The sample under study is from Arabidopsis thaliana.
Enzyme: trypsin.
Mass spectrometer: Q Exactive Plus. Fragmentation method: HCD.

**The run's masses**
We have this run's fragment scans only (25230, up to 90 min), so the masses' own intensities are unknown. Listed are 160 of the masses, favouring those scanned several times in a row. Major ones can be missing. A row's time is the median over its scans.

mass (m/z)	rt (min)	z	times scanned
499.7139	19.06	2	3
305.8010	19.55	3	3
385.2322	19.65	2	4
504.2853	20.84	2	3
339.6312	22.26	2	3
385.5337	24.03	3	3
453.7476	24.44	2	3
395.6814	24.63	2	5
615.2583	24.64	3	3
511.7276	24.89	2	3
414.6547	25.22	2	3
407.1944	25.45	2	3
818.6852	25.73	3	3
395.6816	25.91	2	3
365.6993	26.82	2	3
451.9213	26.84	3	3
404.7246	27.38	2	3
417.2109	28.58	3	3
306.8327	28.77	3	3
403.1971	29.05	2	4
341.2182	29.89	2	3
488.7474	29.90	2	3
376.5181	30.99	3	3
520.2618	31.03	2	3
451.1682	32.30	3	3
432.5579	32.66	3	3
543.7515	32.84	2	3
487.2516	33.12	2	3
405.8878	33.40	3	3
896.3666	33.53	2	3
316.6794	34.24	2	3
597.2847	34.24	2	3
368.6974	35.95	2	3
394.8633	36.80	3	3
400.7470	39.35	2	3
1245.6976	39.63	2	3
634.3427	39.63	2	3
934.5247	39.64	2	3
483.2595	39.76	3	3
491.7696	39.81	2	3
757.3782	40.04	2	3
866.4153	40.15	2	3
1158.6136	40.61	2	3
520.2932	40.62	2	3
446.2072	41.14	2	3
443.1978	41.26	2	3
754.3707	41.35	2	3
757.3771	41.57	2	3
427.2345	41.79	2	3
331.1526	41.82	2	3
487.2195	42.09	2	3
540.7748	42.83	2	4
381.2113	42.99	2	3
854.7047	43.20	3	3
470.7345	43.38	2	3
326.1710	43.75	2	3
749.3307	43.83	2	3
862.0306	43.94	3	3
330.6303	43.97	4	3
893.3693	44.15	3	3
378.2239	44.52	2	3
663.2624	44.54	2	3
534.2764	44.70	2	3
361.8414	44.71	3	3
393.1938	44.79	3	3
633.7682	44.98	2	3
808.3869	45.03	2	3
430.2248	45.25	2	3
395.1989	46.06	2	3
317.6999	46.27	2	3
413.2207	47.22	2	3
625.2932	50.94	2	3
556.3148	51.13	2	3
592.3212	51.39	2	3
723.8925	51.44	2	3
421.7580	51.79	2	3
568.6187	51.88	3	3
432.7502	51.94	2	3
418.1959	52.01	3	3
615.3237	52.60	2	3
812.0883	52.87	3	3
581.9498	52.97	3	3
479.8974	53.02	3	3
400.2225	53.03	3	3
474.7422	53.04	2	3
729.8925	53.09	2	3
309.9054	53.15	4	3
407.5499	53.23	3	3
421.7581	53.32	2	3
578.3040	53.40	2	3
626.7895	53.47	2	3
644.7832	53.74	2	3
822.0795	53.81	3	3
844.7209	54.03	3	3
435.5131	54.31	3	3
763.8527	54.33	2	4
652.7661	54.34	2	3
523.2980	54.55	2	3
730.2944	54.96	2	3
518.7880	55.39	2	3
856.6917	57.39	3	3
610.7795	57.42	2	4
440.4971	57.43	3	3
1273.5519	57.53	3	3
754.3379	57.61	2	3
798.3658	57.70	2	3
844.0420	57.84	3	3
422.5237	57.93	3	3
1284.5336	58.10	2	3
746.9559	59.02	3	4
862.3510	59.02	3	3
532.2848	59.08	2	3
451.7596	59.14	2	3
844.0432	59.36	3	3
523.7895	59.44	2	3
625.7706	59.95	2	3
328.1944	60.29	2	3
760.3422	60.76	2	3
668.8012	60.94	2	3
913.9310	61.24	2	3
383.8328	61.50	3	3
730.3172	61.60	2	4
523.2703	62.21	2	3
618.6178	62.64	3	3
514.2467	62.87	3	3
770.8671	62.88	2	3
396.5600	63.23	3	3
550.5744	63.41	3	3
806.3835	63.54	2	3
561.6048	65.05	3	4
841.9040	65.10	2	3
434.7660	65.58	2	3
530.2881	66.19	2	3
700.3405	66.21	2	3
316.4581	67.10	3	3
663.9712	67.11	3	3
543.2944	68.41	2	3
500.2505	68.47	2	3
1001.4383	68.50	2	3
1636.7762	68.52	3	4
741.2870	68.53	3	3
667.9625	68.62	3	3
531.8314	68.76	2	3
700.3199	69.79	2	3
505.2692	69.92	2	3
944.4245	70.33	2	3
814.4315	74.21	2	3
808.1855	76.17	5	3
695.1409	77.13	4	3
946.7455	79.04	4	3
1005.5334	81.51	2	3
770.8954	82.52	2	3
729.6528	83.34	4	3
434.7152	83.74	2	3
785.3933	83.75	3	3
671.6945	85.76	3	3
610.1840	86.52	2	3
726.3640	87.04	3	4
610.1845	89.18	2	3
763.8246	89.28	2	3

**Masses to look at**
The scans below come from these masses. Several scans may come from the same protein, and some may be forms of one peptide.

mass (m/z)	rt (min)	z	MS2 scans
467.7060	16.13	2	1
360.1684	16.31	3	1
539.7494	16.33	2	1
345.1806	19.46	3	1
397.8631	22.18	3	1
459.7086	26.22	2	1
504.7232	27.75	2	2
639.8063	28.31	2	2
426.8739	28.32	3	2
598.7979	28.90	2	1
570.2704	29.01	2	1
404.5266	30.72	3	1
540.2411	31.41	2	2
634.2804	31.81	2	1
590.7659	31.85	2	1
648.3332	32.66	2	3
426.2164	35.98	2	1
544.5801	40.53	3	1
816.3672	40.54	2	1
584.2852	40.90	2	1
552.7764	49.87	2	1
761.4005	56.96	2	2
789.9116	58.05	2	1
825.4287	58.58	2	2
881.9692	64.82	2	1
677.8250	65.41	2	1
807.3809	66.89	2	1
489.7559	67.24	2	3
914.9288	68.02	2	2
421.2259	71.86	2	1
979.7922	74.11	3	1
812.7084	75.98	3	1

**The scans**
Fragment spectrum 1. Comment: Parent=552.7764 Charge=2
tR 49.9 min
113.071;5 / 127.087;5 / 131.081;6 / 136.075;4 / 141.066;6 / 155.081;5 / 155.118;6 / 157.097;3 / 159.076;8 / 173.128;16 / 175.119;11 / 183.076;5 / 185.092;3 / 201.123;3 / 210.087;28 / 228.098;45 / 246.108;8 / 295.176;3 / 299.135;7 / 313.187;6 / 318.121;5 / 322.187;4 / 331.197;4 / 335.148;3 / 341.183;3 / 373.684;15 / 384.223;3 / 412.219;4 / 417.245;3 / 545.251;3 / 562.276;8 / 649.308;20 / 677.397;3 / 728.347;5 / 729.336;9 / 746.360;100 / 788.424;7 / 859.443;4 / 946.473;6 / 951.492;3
Best match: ASSLPSNLC[Carbamidomethyl]R
Match probability: 0.99
Peak annotations: 746.360: y6; 228.098: b3-H2O; 649.308: y5; 173.128: int(SL-CO); 373.684: y6++; 175.119: y1; 729.336: y6-NH3; 562.276: y4; 246.108: b3; 159.076: b2; 299.135: int(PSN); 131.081: a2; 946.473: y8; 141.066: b2-H2O; 728.347: y6-H2O; 318.121: y2-NH3; 859.443: y7; 412.219: int(LPSN); 185.092: int(PS); 157.097: int(PS-CO); 341.183: b4-H2O; 201.123: int(SL); 335.148: y2; 545.251: y4-NH3

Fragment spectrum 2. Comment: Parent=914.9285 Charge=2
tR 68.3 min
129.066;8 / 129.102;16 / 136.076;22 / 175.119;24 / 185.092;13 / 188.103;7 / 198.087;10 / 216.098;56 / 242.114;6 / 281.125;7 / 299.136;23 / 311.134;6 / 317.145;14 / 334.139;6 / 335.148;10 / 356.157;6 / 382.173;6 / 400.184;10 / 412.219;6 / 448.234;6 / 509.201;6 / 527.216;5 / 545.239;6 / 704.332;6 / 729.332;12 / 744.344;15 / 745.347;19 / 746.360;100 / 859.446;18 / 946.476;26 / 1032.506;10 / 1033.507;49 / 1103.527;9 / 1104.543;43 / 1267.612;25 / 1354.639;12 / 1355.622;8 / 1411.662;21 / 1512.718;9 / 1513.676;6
Relative to scan 1, this peptide measures about 724.30 Da heavier. Shared peaks include scan 1's y1, y2, y6, y7 and y8.
Best match: TNTTGSYASSLPSNLC[Carbamidomethyl]R
Match probability: 0.99
Peak annotations: 746.360: y6; 216.098: b2; 1033.507: y9; 1104.543: y10; 946.476: y8; 1267.612: y11; 175.119: y1; 299.136: b3-H2O; 136.076: Imm-Y; 1411.662: y13; 859.446: y7; 317.145: b3; 185.092: int(PS); 729.332: y6-NH3; 1354.639: y12; 400.184: b4-H2O; 335.148: y2; 198.087: b2-H2O; 1512.718: y14; 188.103: a2; 448.234: y3; 412.219: int(LPSN)

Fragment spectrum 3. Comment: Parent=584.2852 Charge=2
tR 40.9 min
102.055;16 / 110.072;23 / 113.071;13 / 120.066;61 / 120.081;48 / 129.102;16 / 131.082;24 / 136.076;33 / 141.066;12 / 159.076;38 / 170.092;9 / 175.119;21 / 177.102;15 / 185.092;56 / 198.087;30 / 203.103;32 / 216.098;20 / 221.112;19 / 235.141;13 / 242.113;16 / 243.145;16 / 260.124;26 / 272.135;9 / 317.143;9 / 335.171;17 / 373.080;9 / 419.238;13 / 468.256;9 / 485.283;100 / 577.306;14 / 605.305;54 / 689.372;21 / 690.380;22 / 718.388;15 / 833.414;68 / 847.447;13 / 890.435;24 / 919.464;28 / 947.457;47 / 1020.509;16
Best match: VYRGEIDGGTT
Match probability: 0.99
Peak annotations: 833.414: b7; 120.066: y1; 605.305: b5; 947.457: b9; 159.076: int(GT); 136.076: Imm-Y; 203.103: y2-H2O; 198.087: int(GGT-H2O); 919.464: a9; 260.124: y3-H2O; 890.435: b8; 131.082: int(GT-CO); 216.098: int(GGT); 221.112: y2; 102.055: y1-H2O; 718.388: b6; 577.306: a5; 235.141: a2; 419.238: b3; 141.066: int(GT-H2O); 317.143: y4-H2O

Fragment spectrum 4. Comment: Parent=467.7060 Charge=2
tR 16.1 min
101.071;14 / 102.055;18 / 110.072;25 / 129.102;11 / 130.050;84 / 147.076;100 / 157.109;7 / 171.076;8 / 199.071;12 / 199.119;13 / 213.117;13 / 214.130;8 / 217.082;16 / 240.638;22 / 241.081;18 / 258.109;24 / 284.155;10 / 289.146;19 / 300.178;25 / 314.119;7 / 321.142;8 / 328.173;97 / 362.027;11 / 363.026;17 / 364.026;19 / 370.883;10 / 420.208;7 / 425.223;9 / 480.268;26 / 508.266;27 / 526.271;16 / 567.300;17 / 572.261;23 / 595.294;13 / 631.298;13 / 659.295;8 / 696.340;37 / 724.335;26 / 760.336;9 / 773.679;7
Best match: RGNPM[Oxidation]SEQ
Match probability: 0.99
Peak annotations: 147.076: y1; 328.173: b3; 130.050: y1-NH3; 508.266: b5-CH4SO; 724.335: b7-CH4SO; 300.178: a3; 258.109: y2-H2O; 572.261: b5; 102.055: Imm-E; 217.082: int(SE); 101.071: Imm-Q; 631.298: a6; 213.117: b4++; 595.294: b6-CH4SO; 199.071: int(SE-H2O); 425.223: b4; 659.295: b6; 321.142: b6-H2O++; 214.130: b2

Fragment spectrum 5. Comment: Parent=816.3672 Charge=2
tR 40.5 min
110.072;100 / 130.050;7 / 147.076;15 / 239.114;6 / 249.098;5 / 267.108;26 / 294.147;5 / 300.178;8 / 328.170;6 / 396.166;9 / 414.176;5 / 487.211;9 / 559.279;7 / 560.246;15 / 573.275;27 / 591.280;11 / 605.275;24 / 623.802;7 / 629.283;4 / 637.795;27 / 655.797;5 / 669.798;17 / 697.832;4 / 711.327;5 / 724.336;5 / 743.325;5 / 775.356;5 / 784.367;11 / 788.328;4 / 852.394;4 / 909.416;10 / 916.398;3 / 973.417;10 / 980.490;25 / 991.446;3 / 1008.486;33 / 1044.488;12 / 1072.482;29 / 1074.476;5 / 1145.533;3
Best match: RGNPM[Oxidation]SEQGVHEFQ
Match probability: 0.99
Peak annotations: 110.072: Imm-H; 1008.486: b10-CH4SO; 1072.482: b10; 267.108: int(HE); 605.275: b11++; 669.798: b12++; 560.246: y4; 147.076: y1; 1044.488: a10; 784.367: p-CH4SO++; 973.417: b9; 909.416: b9-CH4SO; 396.166: int(HEF-H2O); 487.211: b9++; 300.178: a3; 130.050: y1-NH3; 328.170: b3; 239.114: int(HE-CO); 294.147: y2; 743.325: b13++; 249.098: int(HE-H2O); 724.336: b7-CH4SO; 414.176: int(HEF); 788.328: b7; 852.394: b8-CH4SO; 916.398: b8

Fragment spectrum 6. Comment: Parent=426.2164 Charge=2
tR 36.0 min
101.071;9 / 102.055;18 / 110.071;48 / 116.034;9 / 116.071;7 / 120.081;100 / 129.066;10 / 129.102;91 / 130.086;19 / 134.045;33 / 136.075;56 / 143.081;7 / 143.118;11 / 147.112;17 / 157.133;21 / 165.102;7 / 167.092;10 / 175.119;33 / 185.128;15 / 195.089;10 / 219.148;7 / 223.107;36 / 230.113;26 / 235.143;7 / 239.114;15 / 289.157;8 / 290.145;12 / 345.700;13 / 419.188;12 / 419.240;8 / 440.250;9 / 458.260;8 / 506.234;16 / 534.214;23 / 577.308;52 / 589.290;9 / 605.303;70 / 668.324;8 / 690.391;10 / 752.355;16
Best match: VYRGEID
Match probability: 0.98
Peak annotations: 605.303: b5; 136.075: Imm-Y; 577.308: a5; 134.045: y1; 102.055: Imm-E; 752.355: y6; 506.234: int(YRGE); 116.034: y1-H2O; 589.290: y5; 419.240: b3; 235.143: a2

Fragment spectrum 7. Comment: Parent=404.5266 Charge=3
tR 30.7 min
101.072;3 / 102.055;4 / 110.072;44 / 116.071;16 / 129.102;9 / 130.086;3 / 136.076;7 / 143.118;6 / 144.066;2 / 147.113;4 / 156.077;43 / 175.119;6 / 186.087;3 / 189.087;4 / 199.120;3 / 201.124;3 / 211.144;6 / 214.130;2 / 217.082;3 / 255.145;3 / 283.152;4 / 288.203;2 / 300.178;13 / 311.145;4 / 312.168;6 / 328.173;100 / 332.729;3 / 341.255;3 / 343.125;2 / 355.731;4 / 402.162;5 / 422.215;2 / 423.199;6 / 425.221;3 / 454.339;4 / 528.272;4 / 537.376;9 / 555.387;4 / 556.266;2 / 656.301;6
Compared with scan 4, this peptide measures about 277.16 Da heavier. Shared peaks include scan 4's b2, b3 and b4.
Best match: RGNPMSEQGVH
Match probability: 0.90
Peak annotations: 328.173: b3; 110.072: Imm-H; 156.077: y1; 300.178: a3; 423.199: y4-NH3; 656.301: y6; 312.168: y3; 402.162: int(SEQG); 311.145: b3-NH3; 102.055: Imm-E; 528.272: a5; 189.087: int(SE-CO); 255.145: y2; 217.082: int(SE); 186.087: int(QG); 425.221: b4; 101.072: Imm-Q; 214.130: b2; 422.215: y4-H2O; 556.266: b5

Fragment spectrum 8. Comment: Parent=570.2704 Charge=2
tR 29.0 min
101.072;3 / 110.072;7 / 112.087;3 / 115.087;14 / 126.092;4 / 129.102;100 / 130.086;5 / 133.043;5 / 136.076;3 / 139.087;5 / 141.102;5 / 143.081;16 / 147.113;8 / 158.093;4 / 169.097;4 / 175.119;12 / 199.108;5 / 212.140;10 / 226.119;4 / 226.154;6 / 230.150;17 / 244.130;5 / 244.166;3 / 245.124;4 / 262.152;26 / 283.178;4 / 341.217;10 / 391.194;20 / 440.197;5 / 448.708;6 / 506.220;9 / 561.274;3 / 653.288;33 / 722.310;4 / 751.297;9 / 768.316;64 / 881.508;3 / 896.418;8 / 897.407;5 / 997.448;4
Best match: AATKN[Deamidated]FDESR
Match probability: 0.99
Peak annotations: 768.316: y6; 653.288: y5; 262.152: y2; 391.194: y3; 230.150: int(TK); 143.081: b2; 115.087: a2; 175.119: y1; 212.140: int(TK-H2O); 751.297: y6-NH3; 506.220: y4; 896.418: y7; 448.708: y7++; 244.130: b3; 440.197: y7-NH3++; 158.093: y1-NH3; 245.124: y2-NH3; 226.119: b3-H2O; 112.087: Imm-R-NH3

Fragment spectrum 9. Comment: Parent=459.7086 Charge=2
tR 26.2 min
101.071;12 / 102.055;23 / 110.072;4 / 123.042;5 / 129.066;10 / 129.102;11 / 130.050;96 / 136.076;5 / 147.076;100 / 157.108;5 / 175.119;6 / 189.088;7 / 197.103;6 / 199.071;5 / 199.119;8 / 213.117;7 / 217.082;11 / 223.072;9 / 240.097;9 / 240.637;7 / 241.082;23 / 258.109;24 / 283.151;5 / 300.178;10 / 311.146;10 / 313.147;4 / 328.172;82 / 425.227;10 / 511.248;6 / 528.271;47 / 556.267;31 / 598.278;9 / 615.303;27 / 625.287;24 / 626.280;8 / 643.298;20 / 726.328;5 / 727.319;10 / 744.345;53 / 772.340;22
Compared with scan 4, this peptide measures about 15.99 Da lighter. Recurring here: that scan's b3, b4, b4++ and y1. Shifted by that mass: scan 4's b5 to 556.267, b6 to 643.298.
Best match: RGNPMSEQ
Match probability: 0.99
Peak annotations: 147.076: y1; 130.050: y1-NH3; 328.172: b3; 744.345: a7; 528.271: a5; 556.267: b5; 615.303: a6; 258.109: y2-H2O; 625.287: b6-H2O; 102.055: Imm-E; 772.340: b7; 643.298: b6; 101.071: Imm-Q; 217.082: int(SE); 129.066: y1-H2O; 311.146: b3-NH3; 425.227: b4; 300.178: a3; 213.117: b4++; 189.088: int(SE-CO); 197.103: b2-NH3; 199.071: int(SE-H2O); 313.147: b6-H2O++

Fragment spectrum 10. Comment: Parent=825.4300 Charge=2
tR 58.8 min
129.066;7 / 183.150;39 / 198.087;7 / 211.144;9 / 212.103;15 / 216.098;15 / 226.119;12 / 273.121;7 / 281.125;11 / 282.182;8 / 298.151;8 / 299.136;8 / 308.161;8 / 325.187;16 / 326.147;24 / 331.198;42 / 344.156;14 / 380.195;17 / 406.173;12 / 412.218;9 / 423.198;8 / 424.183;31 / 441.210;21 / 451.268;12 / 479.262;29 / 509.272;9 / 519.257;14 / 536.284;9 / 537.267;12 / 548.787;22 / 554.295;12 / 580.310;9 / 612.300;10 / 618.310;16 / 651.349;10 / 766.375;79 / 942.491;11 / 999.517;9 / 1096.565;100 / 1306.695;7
Best match: AGTNPIPGPQVTADPSK
Match probability: 0.99
Peak annotations: 1096.565: y11; 331.198: y3; 183.150: int(PI-CO); 424.183: b5-NH3; 479.262: int(PGPQV); 326.147: b4-H2O; 548.787: y11++; 441.210: b5; 380.195: int(PGPQ); 618.310: y6; 325.187: int(NPI); 216.098: int(TN); 212.103: b3-H2O; 344.156: b4; 226.119: int(PQ); 554.295: b6; 537.267: b6-NH3; 942.491: y9; 651.349: b7; 612.300: int(PQVTAD); 580.310: int(PGPQVT); 999.517: y10; 211.144: int(PI); 536.284: b6-H2O; 423.198: b5-H2O; 129.066: b2; 273.121: int(GTN); 198.087: int(TN-H2O); 1306.695: y13

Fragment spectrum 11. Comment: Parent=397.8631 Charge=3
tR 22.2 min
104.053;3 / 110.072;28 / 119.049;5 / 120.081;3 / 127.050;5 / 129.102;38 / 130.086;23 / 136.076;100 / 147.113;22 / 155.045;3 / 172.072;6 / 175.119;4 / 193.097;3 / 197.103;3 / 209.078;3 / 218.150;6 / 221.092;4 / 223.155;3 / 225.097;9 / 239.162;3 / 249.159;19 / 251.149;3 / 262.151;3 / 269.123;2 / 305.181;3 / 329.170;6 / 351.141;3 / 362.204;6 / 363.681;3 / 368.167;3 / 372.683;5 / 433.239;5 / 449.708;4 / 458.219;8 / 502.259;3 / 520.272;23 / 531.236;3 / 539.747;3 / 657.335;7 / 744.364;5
Best match: LYGNSHSAGSAK
Match probability: 0.99
Peak annotations: 136.076: Imm-Y; 129.102: y1-H2O; 110.072: Imm-H; 130.086: y1-NH3; 520.272: y6; 147.113: y1; 249.159: a2; 225.097: int(SH); 458.219: y10++; 657.335: y7; 329.170: y7++; 172.072: int(GN); 218.150: y2; 362.204: y4; 744.364: y8; 433.239: y5; 372.683: y8++; 221.092: int(YG); 449.708: y10-NH3++; 193.097: int(YG-CO); 305.181: y3; 502.259: y6-H2O; 363.681: y8-H2O++; 531.236: y11-NH3++; 197.103: int(SH-CO); 539.747: y11++

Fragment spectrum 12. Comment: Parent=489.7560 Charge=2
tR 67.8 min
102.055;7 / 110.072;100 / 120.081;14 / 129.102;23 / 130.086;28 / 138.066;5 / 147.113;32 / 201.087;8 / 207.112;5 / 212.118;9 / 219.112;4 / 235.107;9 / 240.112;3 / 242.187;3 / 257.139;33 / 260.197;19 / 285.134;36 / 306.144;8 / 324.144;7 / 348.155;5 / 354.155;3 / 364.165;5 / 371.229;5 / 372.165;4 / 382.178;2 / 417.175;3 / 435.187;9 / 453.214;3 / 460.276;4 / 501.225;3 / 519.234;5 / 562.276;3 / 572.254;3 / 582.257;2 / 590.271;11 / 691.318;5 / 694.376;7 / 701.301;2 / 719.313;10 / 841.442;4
Best match: HFSFAEIK
Match probability: 0.99
Peak annotations: 110.072: Imm-H; 285.134: b2; 257.139: a2; 147.113: y1; 130.086: y1-NH3; 129.102: y1-H2O; 260.197: y2; 120.081: Imm-F; 590.271: b5; 719.313: b6; 235.107: int(FS); 435.187: int(SFAE); 306.144: int(SFA); 201.087: int(AE); 102.055: Imm-E; 694.376: y6; 691.318: a6; 364.165: int(FSF-H2O); 371.229: y3-H2O; 348.155: int(FAE); 519.234: b4; 207.112: int(FS-CO); 372.165: b3; 841.442: y7; 460.276: y4; 219.112: int(FA); 501.225: b4-H2O; 562.276: a5; 242.187: y2-H2O; 453.214: int(FSFA); 354.155: b3-H2O; 382.178: int(FSF); 701.301: b6-H2O

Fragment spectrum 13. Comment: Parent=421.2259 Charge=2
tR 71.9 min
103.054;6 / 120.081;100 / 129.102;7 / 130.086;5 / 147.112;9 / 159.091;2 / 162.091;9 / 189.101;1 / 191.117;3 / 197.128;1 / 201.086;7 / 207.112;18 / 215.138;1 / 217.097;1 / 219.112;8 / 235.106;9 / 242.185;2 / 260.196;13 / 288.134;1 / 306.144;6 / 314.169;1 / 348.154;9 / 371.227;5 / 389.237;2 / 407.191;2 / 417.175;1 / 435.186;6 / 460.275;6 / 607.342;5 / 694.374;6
Against scan 12, the neutral mass is about 137.06 Da lighter. Shared peaks include that scan's y1, y2, y4 and y6. Moved by the same mass: scan 12's b3 to 235.106 (b2 here).
Best match: FSFAEIK
Match probability: 0.99
Peak annotations: 120.081: Imm-F; 207.112: a2; 260.196: y2; 348.154: int(FAE); 147.112: y1; 235.106: b2; 219.112: int(FA); 129.102: y1-H2O; 201.086: int(AE); 435.186: int(SFAE); 306.144: int(SFA); 694.374: y6; 460.275: y4; 607.342: y5; 371.227: y3-H2O; 130.086: y1-NH3; 191.117: int(FA-CO); 389.237: y3; 242.185: y2-H2O; 314.169: int(AEI); 217.097: b2-H2O; 288.134: int(SFA-H2O)

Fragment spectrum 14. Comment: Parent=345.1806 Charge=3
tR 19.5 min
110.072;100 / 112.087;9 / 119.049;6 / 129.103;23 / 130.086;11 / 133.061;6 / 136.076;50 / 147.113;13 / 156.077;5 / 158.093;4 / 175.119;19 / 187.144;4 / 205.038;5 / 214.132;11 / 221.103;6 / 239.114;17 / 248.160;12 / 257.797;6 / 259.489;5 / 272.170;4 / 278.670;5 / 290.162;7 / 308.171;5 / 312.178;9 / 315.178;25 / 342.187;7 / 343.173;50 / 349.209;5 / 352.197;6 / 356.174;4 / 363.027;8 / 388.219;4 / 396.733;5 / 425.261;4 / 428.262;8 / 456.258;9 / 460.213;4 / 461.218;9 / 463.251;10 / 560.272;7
Best match: RGEIDGGTTK
Match probability: 0.99
Peak annotations: 343.173: b3; 315.178: a3; 129.103: y1-H2O; 147.113: y1; 248.160: y2; 130.086: y1-NH3; 214.132: b2; 463.251: y5; 456.258: b4; 112.087: Imm-R-NH3; 428.262: a4; 560.272: y6-H2O; 349.209: y3; 388.219: y4-H2O

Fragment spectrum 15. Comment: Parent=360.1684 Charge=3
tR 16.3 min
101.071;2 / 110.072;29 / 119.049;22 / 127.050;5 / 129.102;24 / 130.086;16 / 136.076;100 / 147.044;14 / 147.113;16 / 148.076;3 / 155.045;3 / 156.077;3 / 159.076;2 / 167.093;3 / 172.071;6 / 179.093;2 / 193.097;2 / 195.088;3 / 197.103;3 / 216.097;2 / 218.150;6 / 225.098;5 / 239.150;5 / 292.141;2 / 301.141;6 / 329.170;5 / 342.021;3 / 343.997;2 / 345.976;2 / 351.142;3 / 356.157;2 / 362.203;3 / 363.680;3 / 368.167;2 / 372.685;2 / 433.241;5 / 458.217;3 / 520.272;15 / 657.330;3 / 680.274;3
Relative to scan 11, this peptide measures about 113.08 Da lighter. Recurring here: scan 11's y2, y4, y5, y6, y7, y7++, y8++ and y10++.
Best match: YGNSHSAGSAK
Match probability: 0.99
Peak annotations: 136.076: Imm-Y; 110.072: Imm-H; 129.102: y1-H2O; 147.113: y1; 130.086: y1-NH3; 520.272: y6; 218.150: y2; 172.071: int(GN); 225.098: int(SH); 329.170: y7++; 433.241: y5; 362.203: y4; 657.330: y7; 458.217: y10++; 363.680: y8-H2O++; 197.103: int(SH-CO); 372.685: y8++; 159.076: int(SA); 193.097: a2; 216.097: int(SAG)

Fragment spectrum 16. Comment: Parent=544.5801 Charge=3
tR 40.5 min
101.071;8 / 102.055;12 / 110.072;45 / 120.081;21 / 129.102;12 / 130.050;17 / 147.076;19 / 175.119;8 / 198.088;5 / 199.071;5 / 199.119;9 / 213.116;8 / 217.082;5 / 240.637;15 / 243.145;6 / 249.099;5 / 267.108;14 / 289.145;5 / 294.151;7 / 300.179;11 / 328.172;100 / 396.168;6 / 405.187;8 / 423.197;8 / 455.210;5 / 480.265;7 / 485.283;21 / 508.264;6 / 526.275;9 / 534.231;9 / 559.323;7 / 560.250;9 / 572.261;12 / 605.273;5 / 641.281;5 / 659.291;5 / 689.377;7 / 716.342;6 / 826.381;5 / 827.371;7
The same neutral mass as scan 5, in a different charge state and at about the same time. Recurring here: scan 5's b3, b11++, y1, y2 and y4.
Best match: RGNPM[Oxidation]SEQGVHEFQ
Match probability: 0.99
Peak annotations: 328.172: b3; 110.072: Imm-H; 120.081: Imm-F; 147.076: y1; 130.050: y1-NH3; 267.108: int(HE); 102.055: Imm-E; 572.261: b5; 300.179: a3; 560.250: y4; 423.197: int(GVHE); 213.116: b4++; 101.071: Imm-Q; 827.371: y7-NH3; 294.151: y2; 508.264: b5-CH4SO; 716.342: y6; 659.291: b6; 249.099: int(HE-H2O); 641.281: b6-H2O; 217.082: int(SE); 826.381: y7-H2O; 199.071: int(SE-H2O); 605.273: b11++

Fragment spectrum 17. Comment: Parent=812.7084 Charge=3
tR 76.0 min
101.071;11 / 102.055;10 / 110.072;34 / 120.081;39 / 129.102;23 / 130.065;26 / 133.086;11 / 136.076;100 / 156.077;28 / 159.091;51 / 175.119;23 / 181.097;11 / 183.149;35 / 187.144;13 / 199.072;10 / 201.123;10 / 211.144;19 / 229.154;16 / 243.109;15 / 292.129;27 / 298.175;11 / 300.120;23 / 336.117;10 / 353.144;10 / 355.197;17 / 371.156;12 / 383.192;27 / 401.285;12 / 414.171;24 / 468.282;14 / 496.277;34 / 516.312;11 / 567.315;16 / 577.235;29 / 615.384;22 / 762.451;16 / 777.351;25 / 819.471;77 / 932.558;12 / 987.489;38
Best match: GDYQPASDATSGWLPLSLYGNSH
Match probability: 0.90
Peak annotations: 136.076: Imm-Y; 159.091: Imm-W; 987.489: y9; 110.072: Imm-H; 577.235: y5; 156.077: y1; 777.351: y7; 414.171: y4; 243.109: y2; 371.156: int(PASD); 298.175: int(PLS); 101.071: Imm-Q; 336.117: b3

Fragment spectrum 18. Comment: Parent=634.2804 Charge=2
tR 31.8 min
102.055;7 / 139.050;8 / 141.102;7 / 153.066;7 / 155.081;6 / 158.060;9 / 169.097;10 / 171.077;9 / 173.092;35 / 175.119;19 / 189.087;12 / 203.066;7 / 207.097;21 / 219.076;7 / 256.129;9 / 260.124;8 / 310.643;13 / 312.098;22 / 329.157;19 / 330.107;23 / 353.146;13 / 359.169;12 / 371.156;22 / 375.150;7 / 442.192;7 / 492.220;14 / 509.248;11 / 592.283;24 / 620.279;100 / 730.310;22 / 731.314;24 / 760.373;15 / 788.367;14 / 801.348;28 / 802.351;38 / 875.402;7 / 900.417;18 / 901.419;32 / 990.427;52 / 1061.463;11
Best match: RGDYQPASDATS
Match probability: 0.99
Peak annotations: 620.279: b5; 990.427: b9; 592.283: a5; 371.156: int(PASD); 207.097: y2; 329.157: b3; 760.373: a7; 492.220: b4; 788.367: b7; 189.087: y2-H2O; 359.169: b6++; 1061.463: b10; 256.129: int(PAS); 260.124: y3-H2O; 875.402: b8; 375.150: y4-H2O; 442.192: int(PASDA)

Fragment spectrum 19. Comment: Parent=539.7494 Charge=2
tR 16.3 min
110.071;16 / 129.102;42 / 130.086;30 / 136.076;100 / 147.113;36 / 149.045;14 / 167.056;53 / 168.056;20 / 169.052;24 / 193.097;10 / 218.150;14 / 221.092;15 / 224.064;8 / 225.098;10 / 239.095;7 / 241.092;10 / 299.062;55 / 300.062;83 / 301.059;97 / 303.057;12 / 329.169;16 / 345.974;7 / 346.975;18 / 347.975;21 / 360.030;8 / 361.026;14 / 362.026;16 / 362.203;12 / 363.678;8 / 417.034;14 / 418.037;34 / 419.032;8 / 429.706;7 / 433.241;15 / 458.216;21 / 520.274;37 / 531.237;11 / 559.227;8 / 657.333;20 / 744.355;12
The same neutral mass as scan 15, at another charge and at about the same time. Recurring here: scan 15's y1, y2, y4, y5, y6, y7, y7++ and y10++.
Best match: YGNSHSAGSAK
Match probability: 0.99
Peak annotations: 136.076: Imm-Y; 129.102: y1-H2O; 520.274: y6; 147.113: y1; 130.086: y1-NH3; 458.216: y10++; 657.333: y7; 329.169: y7++; 110.071: Imm-H; 221.092: b2; 433.241: y5; 218.150: y2; 362.203: y4; 531.237: p-NH3++; 225.098: int(SH); 193.097: a2; 363.678: y8-H2O++; 559.227: b5; 429.706: y9++

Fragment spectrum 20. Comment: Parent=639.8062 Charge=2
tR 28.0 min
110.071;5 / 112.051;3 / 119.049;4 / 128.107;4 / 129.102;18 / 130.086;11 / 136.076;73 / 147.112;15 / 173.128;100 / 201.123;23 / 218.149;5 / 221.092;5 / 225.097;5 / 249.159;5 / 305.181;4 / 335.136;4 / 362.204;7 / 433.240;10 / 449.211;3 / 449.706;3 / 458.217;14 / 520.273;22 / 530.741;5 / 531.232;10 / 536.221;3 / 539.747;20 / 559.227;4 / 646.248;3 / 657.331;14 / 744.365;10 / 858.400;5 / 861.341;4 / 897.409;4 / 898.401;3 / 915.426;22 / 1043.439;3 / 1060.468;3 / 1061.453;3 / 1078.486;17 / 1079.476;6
Against scan 11, the neutral mass is about 87.03 Da heavier. The peaks in common include scan 11's y3, y4, y5, y6, y7, y8, y10++ and y11++.
Best match: SLYGNSHSAGSAK
Match probability: 0.99
Peak annotations: 173.128: a2; 136.076: Imm-Y; 201.123: b2; 520.273: y6; 915.426: y10; 539.747: y11++; 129.102: y1-H2O; 1078.486: y11; 147.112: y1; 657.331: y7; 458.217: y10++; 130.086: y1-NH3; 433.240: y5; 531.232: b11++; 744.365: y8; 362.204: y4; 110.071: Imm-H; 225.097: int(SH); 218.149: y2; 858.400: y9; 530.741: y11-H2O++; 221.092: int(YG); 305.181: y3; 335.136: int(YGN); 897.409: y10-H2O; 449.706: y10-NH3++; 1061.453: b11; 1060.468: y11-H2O; 449.211: y10-H2O++; 1043.439: b11-H2O; 898.401: y10-NH3

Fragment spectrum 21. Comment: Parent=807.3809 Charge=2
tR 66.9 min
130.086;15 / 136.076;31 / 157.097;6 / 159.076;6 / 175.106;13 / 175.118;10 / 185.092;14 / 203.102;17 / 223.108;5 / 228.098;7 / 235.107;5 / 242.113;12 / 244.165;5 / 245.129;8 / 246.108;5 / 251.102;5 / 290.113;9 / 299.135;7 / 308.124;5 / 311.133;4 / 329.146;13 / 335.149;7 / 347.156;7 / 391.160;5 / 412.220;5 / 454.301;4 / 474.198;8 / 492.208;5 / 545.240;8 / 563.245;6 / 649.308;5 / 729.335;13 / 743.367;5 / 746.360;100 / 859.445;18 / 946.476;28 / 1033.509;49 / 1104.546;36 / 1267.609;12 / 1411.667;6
Compared with scan 2, the neutral mass is about 215.10 Da lighter. Recurring here: that scan's y2, y6, y7, y8, y9, y10, y11 and y13.
Best match: TTGSYASSLPSNLC[Carbamidomethyl]R
Match probability: 0.99
Peak annotations: 746.360: y6; 1033.509: y9; 1104.546: y10; 136.076: Imm-Y; 946.476: y8; 859.445: y7; 203.102: b2; 185.092: b2-H2O; 329.146: b4-H2O; 175.106: a2; 729.335: y6-NH3; 242.113: b3-H2O; 1267.609: y11; 175.118: y1; 290.113: int(GSY-H2O); 335.149: y2; 299.135: int(PSN); 228.098: int(TGS-H2O); 347.156: b4; 563.245: b6-H2O; 1411.667: y13; 159.076: int(TG); 412.220: int(LPSN); 308.124: int(GSY); 492.208: b5-H2O; 649.308: y5; 223.108: int(SY-CO); 246.108: int(TGS); 251.102: int(SY); 235.107: int(YA)

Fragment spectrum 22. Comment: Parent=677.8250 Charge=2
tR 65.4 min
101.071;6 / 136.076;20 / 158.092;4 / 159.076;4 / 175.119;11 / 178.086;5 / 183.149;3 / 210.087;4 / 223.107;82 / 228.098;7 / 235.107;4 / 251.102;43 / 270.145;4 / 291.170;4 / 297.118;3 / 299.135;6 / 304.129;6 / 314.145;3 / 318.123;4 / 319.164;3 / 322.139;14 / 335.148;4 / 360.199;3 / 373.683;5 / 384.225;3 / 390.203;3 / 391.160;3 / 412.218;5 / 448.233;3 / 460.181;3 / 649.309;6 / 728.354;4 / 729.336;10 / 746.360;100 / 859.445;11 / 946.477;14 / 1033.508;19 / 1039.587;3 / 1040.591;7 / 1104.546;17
Relative to scan 1, the neutral mass is about 250.10 Da heavier. Shared peaks include scan 1's y1, y2, y5, y6, y6++, y7 and y8.
Best match: SYASSLPSNLC[Carbamidomethyl]R
Match probability: 0.99
Peak annotations: 746.360: y6; 223.107: a2; 251.102: b2; 136.076: Imm-Y; 1033.508: y9; 1104.546: y10; 322.139: b3; 946.477: y8; 859.445: y7; 175.119: y1; 729.336: y6-NH3; 299.135: int(PSN); 304.129: b3-H2O; 649.309: y5; 373.683: y6++; 412.218: int(LPSN); 728.354: y6-H2O; 158.092: y1-NH3; 159.076: int(AS); 335.148: y2; 235.107: int(YA); 318.123: y2-NH3; 391.160: b4-H2O; 448.233: y3

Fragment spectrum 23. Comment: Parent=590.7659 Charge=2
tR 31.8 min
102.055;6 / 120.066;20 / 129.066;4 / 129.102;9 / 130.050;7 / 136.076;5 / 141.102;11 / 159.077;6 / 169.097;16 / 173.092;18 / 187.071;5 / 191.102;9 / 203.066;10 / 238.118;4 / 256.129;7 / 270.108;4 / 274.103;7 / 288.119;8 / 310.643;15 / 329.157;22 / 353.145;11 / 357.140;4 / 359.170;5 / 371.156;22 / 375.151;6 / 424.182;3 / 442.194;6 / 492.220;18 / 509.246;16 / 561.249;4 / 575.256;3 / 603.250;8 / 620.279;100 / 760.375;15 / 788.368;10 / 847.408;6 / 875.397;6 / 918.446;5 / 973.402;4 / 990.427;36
Relative to scan 18, the neutral mass is about 87.03 Da lighter. Shared peaks include scan 18's b3, b4, b5, b6++, b7, b8 and b9. Shifted by that mass: that scan's y2 to 120.066 (y1 here).
Best match: RGDYQPASDAT
Match probability: 0.99
Peak annotations: 620.279: b5; 990.427: b9; 371.156: int(PASD); 329.157: b3; 120.066: y1; 492.220: b4; 173.092: y2-H2O; 169.097: int(PA); 760.375: a7; 310.643: b5++; 141.102: int(PA-CO); 788.368: b7; 203.066: int(SD); 191.102: y2; 288.119: y3-H2O; 603.250: b5-NH3; 274.103: int(ASD); 256.129: int(PAS); 875.397: b8; 159.077: int(AS); 442.194: int(PASDA); 847.408: a8; 375.151: y4-H2O; 102.055: y1-H2O; 359.170: b6++; 136.076: Imm-Y; 187.071: int(DA); 973.402: b9-NH3; 561.249: y6; 238.118: int(PAS-H2O)

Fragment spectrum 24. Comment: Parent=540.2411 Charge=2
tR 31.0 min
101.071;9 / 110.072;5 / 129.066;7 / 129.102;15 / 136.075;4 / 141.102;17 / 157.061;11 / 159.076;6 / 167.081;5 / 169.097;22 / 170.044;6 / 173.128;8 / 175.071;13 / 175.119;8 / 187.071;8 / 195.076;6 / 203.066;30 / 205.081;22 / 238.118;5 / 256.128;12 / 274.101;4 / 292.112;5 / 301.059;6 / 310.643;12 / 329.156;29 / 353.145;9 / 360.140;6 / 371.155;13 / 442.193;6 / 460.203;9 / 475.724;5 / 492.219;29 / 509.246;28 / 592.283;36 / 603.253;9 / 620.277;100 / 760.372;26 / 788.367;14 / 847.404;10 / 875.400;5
Relative to scan 23, the neutral mass is about 101.05 Da lighter. Recurring here: scan 23's b3, b4, b5, b5++, b7 and b8. Shifted by that mass: that scan's y6 to 460.203 (y5 here).
Best match: RGDYQPASDA
Match probability: 0.99
Peak annotations: 620.277: b5; 592.283: a5; 203.066: int(SD); 329.156: b3; 492.219: b4; 760.372: a7; 169.097: int(PA); 205.081: y2; 141.102: int(PA-CO); 788.367: b7; 175.071: int(SD-CO); 371.155: int(PASD); 310.643: b5++; 256.128: int(PAS); 847.404: a8; 460.203: y5; 603.253: b5-NH3; 101.071: Imm-Q; 187.071: y2-H2O; 442.193: y5-H2O; 159.076: int(AS); 292.112: y3; 875.400: b8; 238.118: int(PAS-H2O); 274.101: y3-H2O; 136.075: Imm-Y

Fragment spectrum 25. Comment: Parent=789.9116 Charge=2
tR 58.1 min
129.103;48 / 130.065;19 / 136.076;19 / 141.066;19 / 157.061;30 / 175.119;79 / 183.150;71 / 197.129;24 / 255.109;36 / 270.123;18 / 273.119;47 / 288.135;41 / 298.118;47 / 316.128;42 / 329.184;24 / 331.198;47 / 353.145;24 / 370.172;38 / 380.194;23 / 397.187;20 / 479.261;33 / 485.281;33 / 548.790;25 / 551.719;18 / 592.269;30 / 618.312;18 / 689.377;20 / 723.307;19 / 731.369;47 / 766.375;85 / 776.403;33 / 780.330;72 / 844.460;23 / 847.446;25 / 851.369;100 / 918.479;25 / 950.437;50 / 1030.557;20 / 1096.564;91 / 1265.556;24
Compared with scan 10, the neutral mass is about 71.04 Da lighter. Shared peaks include that scan's y3, y6, y11 and y11++. Moved by the same mass: that scan's b4 to 273.119 (b3 here), b5 to 370.172 (b4 here).
Best match: GTNPIPGPQVTADPSK
Match probability: 0.90
Peak annotations: 1096.564: y11; 129.103: y1-H2O; 331.198: y3; 273.119: b3; 370.172: b4; 255.109: b3-H2O; 479.261: int(PGPQV); 548.790: y11++; 353.145: b4-NH3; 329.184: int(QVT); 380.194: int(PGPQ); 141.066: b2-H2O; 618.312: y6

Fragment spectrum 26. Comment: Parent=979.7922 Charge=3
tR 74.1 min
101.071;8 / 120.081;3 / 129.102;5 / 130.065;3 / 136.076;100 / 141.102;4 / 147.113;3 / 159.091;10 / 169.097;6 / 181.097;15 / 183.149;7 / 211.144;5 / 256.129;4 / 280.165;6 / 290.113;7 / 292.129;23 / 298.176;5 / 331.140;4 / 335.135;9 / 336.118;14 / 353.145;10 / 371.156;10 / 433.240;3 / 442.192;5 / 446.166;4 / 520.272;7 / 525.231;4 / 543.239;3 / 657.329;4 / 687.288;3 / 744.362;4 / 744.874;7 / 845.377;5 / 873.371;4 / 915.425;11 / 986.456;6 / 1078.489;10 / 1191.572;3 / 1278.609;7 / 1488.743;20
Relative to scan 17, the neutral mass is about 501.25 Da heavier. Shared peaks include scan 17's b3. Shifted by that mass: that scan's y1 to 657.329 (y7 here), y2 to 744.362 (y8 here), y4 to 915.425 (y10 here), y5 to 1078.489 (y11 here), y7 to 1278.609 (y13 here).
Best match: GDYQPASDATSGWLPLSLYGNSHSAGSAK
Match probability: 0.90
Peak annotations: 136.076: Imm-Y; 292.129: int(YQ); 1488.743: y15; 336.118: b3; 915.425: y10; 159.091: Imm-W; 371.156: int(PASD); 1078.489: y11; 335.135: int(YGN); 101.071: Imm-Q; 744.874: y15++; 1278.609: y13; 520.272: y6; 183.149: int(LP-CO); 280.165: int(PLS-H2O); 169.097: int(PA); 211.144: int(LP); 298.176: int(PLS); 129.102: y1-H2O; 442.192: int(PASDA); 446.166: b4-H2O; 657.329: y7; 331.140: int(SGW); 141.102: int(PA-CO); 256.129: int(PAS); 744.362: y8; 433.240: y5; 1191.572: y12; 543.239: int(PASDAT); 147.113: y1

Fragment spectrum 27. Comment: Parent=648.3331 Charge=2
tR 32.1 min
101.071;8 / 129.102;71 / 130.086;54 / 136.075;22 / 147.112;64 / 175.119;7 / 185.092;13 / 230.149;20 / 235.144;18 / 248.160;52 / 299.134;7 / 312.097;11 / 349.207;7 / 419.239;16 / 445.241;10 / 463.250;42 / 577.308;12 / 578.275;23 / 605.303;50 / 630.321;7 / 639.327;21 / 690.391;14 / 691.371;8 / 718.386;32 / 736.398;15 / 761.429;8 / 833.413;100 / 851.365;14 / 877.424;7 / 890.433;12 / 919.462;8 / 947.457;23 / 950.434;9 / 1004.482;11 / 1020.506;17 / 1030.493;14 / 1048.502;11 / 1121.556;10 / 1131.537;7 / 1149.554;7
Compared with scan 3, this peptide measures about 128.10 Da heavier. The peaks in common include that scan's b3, b5, b6, b7, b8 and b9. Shifted by that mass: scan 3's y1 to 248.160 (y2 here), y2 to 349.207 (y3 here).
Best match: VYRGEIDGGTTK
Match probability: 0.99
Peak annotations: 833.413: b7; 129.102: y1-H2O; 147.112: y1; 130.086: y1-NH3; 248.160: y2; 605.303: b5; 463.250: y5; 718.386: b6; 578.275: y6; 947.457: b9; 136.075: Imm-Y; 639.327: p-H2O++; 230.149: y2-H2O; 235.144: a2; 1020.506: a10; 419.239: b3; 690.391: a6; 1030.493: b10-H2O; 890.433: b8; 577.308: a5; 1048.502: b10; 1121.556: a11; 445.241: y5-H2O; 919.462: a9; 349.207: y3; 877.424: y9; 1131.537: b11-H2O; 1149.554: b11

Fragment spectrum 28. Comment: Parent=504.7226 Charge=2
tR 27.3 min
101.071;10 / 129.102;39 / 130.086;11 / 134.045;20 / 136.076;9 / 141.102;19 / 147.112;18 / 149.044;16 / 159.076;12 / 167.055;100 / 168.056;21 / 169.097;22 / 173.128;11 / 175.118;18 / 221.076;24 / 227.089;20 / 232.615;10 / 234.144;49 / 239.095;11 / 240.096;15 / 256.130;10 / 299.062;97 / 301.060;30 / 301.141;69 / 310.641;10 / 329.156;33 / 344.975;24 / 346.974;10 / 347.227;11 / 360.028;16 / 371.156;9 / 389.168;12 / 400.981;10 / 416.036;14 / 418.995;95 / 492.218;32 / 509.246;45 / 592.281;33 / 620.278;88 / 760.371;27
Relative to scan 24, the neutral mass is about 71.04 Da lighter. Shared peaks include scan 24's b3, b4, b5 and b5++. Shifted by that mass: that scan's y2 to 134.045 (y1 here), y3 to 221.076 (y2 here), y5 to 389.168 (y4 here).
Best match: RGDYQPASD
Match probability: 0.99
Peak annotations: 620.278: b5; 592.281: a5; 329.156: b3; 492.218: b4; 221.076: y2; 134.045: y1; 389.168: y4; 256.130: int(PAS); 310.641: b5++; 101.071: Imm-Q; 371.156: y4-H2O; 136.076: Imm-Y

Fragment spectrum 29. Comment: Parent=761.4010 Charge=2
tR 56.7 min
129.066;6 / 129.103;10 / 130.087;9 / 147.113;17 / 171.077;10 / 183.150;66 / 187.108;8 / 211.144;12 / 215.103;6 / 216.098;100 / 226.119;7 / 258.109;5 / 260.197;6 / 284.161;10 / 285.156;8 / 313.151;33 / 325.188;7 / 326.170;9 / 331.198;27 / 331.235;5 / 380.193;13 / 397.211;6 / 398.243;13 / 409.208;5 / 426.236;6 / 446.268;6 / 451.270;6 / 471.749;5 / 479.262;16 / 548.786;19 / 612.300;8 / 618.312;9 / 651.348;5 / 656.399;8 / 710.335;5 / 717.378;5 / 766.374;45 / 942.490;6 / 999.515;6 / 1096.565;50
Compared with scan 25, the neutral mass is about 57.02 Da lighter. Shared peaks include that scan's y3, y6, y11 and y11++. Moved by the same mass: scan 25's b3 to 216.098 (b2 here), b4 to 313.151 (b3 here).
Best match: TNPIPGPQVTADPSK
Match probability: 0.99
Peak annotations: 216.098: b2; 183.150: int(PI-CO); 1096.565: y11; 313.151: b3; 331.198: y3; 548.786: y11++; 147.113: y1; 479.262: int(PGPQV); 380.193: int(PGPQ); 398.243: a4; 211.144: int(PI); 129.103: y1-H2O; 130.087: y1-NH3; 618.312: y6; 612.300: int(PQVTAD); 285.156: a3; 325.188: int(NPI); 226.119: int(PQ); 942.490: y9; 426.236: b4; 999.515: y10; 717.378: y7; 471.749: y9++; 409.208: b4-NH3

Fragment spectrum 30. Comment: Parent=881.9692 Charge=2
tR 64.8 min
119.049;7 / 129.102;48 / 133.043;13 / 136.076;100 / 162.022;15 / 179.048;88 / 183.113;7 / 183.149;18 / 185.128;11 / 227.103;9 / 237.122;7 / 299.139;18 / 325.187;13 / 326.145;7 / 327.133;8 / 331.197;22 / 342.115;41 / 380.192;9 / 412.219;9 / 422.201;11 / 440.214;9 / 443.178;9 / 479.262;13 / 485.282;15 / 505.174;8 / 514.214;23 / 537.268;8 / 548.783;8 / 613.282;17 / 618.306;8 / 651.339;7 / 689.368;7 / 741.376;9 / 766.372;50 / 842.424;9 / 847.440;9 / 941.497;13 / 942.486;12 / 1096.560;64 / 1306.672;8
Against scan 10, the neutral mass is about 113.08 Da heavier. Shared peaks include that scan's y3, y6, y9, y11 and y11++.
Best match: LAGTNPIPGPQVTADPSK
Match probability: 0.90
Peak annotations: 1096.560: y11; 129.102: y1-H2O; 331.197: y3; 325.187: b4-H2O; 479.262: int(PGPQV); 942.486: y9; 185.128: b2; 440.214: b5-NH3; 380.192: int(PGPQ); 618.306: y6; 548.783: y11++; 537.268: b6-NH3

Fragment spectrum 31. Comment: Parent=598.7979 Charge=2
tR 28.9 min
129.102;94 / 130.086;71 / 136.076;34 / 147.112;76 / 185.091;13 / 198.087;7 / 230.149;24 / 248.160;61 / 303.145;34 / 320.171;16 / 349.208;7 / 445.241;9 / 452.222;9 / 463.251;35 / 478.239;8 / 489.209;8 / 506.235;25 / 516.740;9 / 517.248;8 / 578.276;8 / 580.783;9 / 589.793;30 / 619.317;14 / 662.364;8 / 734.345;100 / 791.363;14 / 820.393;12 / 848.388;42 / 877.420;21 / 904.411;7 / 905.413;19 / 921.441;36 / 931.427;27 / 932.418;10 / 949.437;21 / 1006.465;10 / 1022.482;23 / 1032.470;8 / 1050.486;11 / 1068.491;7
Compared with scan 27, this peptide measures about 99.07 Da lighter. Shared peaks include scan 27's y1, y2, y3, y5, y6 and y9. Shifted by that mass: that scan's b3 to 320.171 (b2 here), b5 to 506.235 (b4 here), b6 to 619.317 (b5 here), b7 to 734.345 (b6 here), b8 to 791.363 (b7 here).
Best match: YRGEIDGGTTK
Match probability: 0.99
Peak annotations: 734.345: b6; 129.102: y1-H2O; 147.112: y1; 130.086: y1-NH3; 248.160: y2; 848.388: b8; 921.441: a9; 463.251: y5; 303.145: b2-NH3; 136.076: Imm-Y; 589.793: p-H2O++; 931.427: b9-H2O; 506.235: b4; 230.149: y2-H2O; 1022.482: a10; 949.437: b9; 877.420: y9; 320.171: b2; 791.363: b7; 619.317: b5; 820.393: a8; 1050.486: b10; 932.418: b9-NH3; 516.740: b10-H2O++; 445.241: y5-H2O; 1032.470: b10-H2O; 489.209: b4-NH3; 578.276: y6; 478.239: a4; 349.208: y3

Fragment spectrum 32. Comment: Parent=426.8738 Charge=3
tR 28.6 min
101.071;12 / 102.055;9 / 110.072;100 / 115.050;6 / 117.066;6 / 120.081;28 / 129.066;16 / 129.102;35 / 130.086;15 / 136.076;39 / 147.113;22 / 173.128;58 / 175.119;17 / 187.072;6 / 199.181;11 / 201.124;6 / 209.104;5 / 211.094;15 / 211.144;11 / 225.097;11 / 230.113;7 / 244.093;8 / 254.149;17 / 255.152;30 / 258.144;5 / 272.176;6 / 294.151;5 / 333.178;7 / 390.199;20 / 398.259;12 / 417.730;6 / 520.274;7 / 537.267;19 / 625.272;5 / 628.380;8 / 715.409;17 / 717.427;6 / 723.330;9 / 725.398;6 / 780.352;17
Same neutral mass as scan 20, in a different charge state. Recurring here: that scan's b2, y1 and y6.
Best match: SLYGNSHSAGSAK
Match probability: 0.65
Peak annotations: 110.072: Imm-H; 173.128: a2; 136.076: Imm-Y; 129.102: y1-H2O; 147.113: y1; 130.086: y1-NH3; 520.274: y6; 201.124: b2

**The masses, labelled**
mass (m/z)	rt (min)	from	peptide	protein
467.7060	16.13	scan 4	RGNPM[Oxidation]SEQ	FER
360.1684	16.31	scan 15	YGNSHSAGSAK	FER
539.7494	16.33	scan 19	YGNSHSAGSAK	FER
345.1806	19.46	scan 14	RGEIDGGTTK	FER
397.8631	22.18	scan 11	LYGNSHSAGSAK	FER
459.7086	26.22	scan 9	RGNPMSEQ	FER
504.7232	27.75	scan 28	RGDYQPASD	FER
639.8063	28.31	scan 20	SLYGNSHSAGSAK	FER
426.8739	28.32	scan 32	SLYGNSHSAGSAK (uncertain)	FER, if the peptide is right
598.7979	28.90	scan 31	YRGEIDGGTTK	FER
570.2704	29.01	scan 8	AATKN[Deamidated]FDESR	FER
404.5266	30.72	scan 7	RGNPMSEQGVH	FER
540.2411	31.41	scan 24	RGDYQPASDA	FER
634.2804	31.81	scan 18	RGDYQPASDATS	FER
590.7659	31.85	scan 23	RGDYQPASDAT	FER
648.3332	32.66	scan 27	VYRGEIDGGTTK	FER
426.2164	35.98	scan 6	VYRGEID	FER
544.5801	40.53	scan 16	RGNPM[Oxidation]SEQGVHEFQ	FER
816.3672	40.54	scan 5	RGNPM[Oxidation]SEQGVHEFQ	FER
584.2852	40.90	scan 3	VYRGEIDGGTT	FER
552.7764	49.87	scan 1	ASSLPSNLC[Carbamidomethyl]R	FER
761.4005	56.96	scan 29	TNPIPGPQVTADPSK	FER
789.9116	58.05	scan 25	GTNPIPGPQVTADPSK	FER
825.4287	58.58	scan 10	AGTNPIPGPQVTADPSK	FER
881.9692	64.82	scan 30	LAGTNPIPGPQVTADPSK	FER
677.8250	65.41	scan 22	SYASSLPSNLC[Carbamidomethyl]R	FER
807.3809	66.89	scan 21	TTGSYASSLPSNLC[Carbamidomethyl]R	FER
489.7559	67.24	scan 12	HFSFAEIK	FER
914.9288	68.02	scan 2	TNTTGSYASSLPSNLC[Carbamidomethyl]R	FER
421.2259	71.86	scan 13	FSFAEIK	FER (or a close relative)
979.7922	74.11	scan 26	GDYQPASDATSGWLPLSLYGNSHSAGSAK	FER
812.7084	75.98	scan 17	GDYQPASDATSGWLPLSLYGNSH	FER

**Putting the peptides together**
- Scans 1, 2, 3, 4, 5, 6, 7, 8, 9, 10, 11, 12, 13, 14, 15, 16, 17, 18, 19, 20, 21, 22, 23, 24, 25, 26, 27, 28, 29, 30 and 31: 28 peptides of Receptor-like protein kinase FERONIA (FER, Q9SCZ4). These scans cover residues 416-433, 476-540, 550-561 and 566-579 of its 895 residues. 1 of the peptides could also come from a close relative. Scan 32 may belong here too.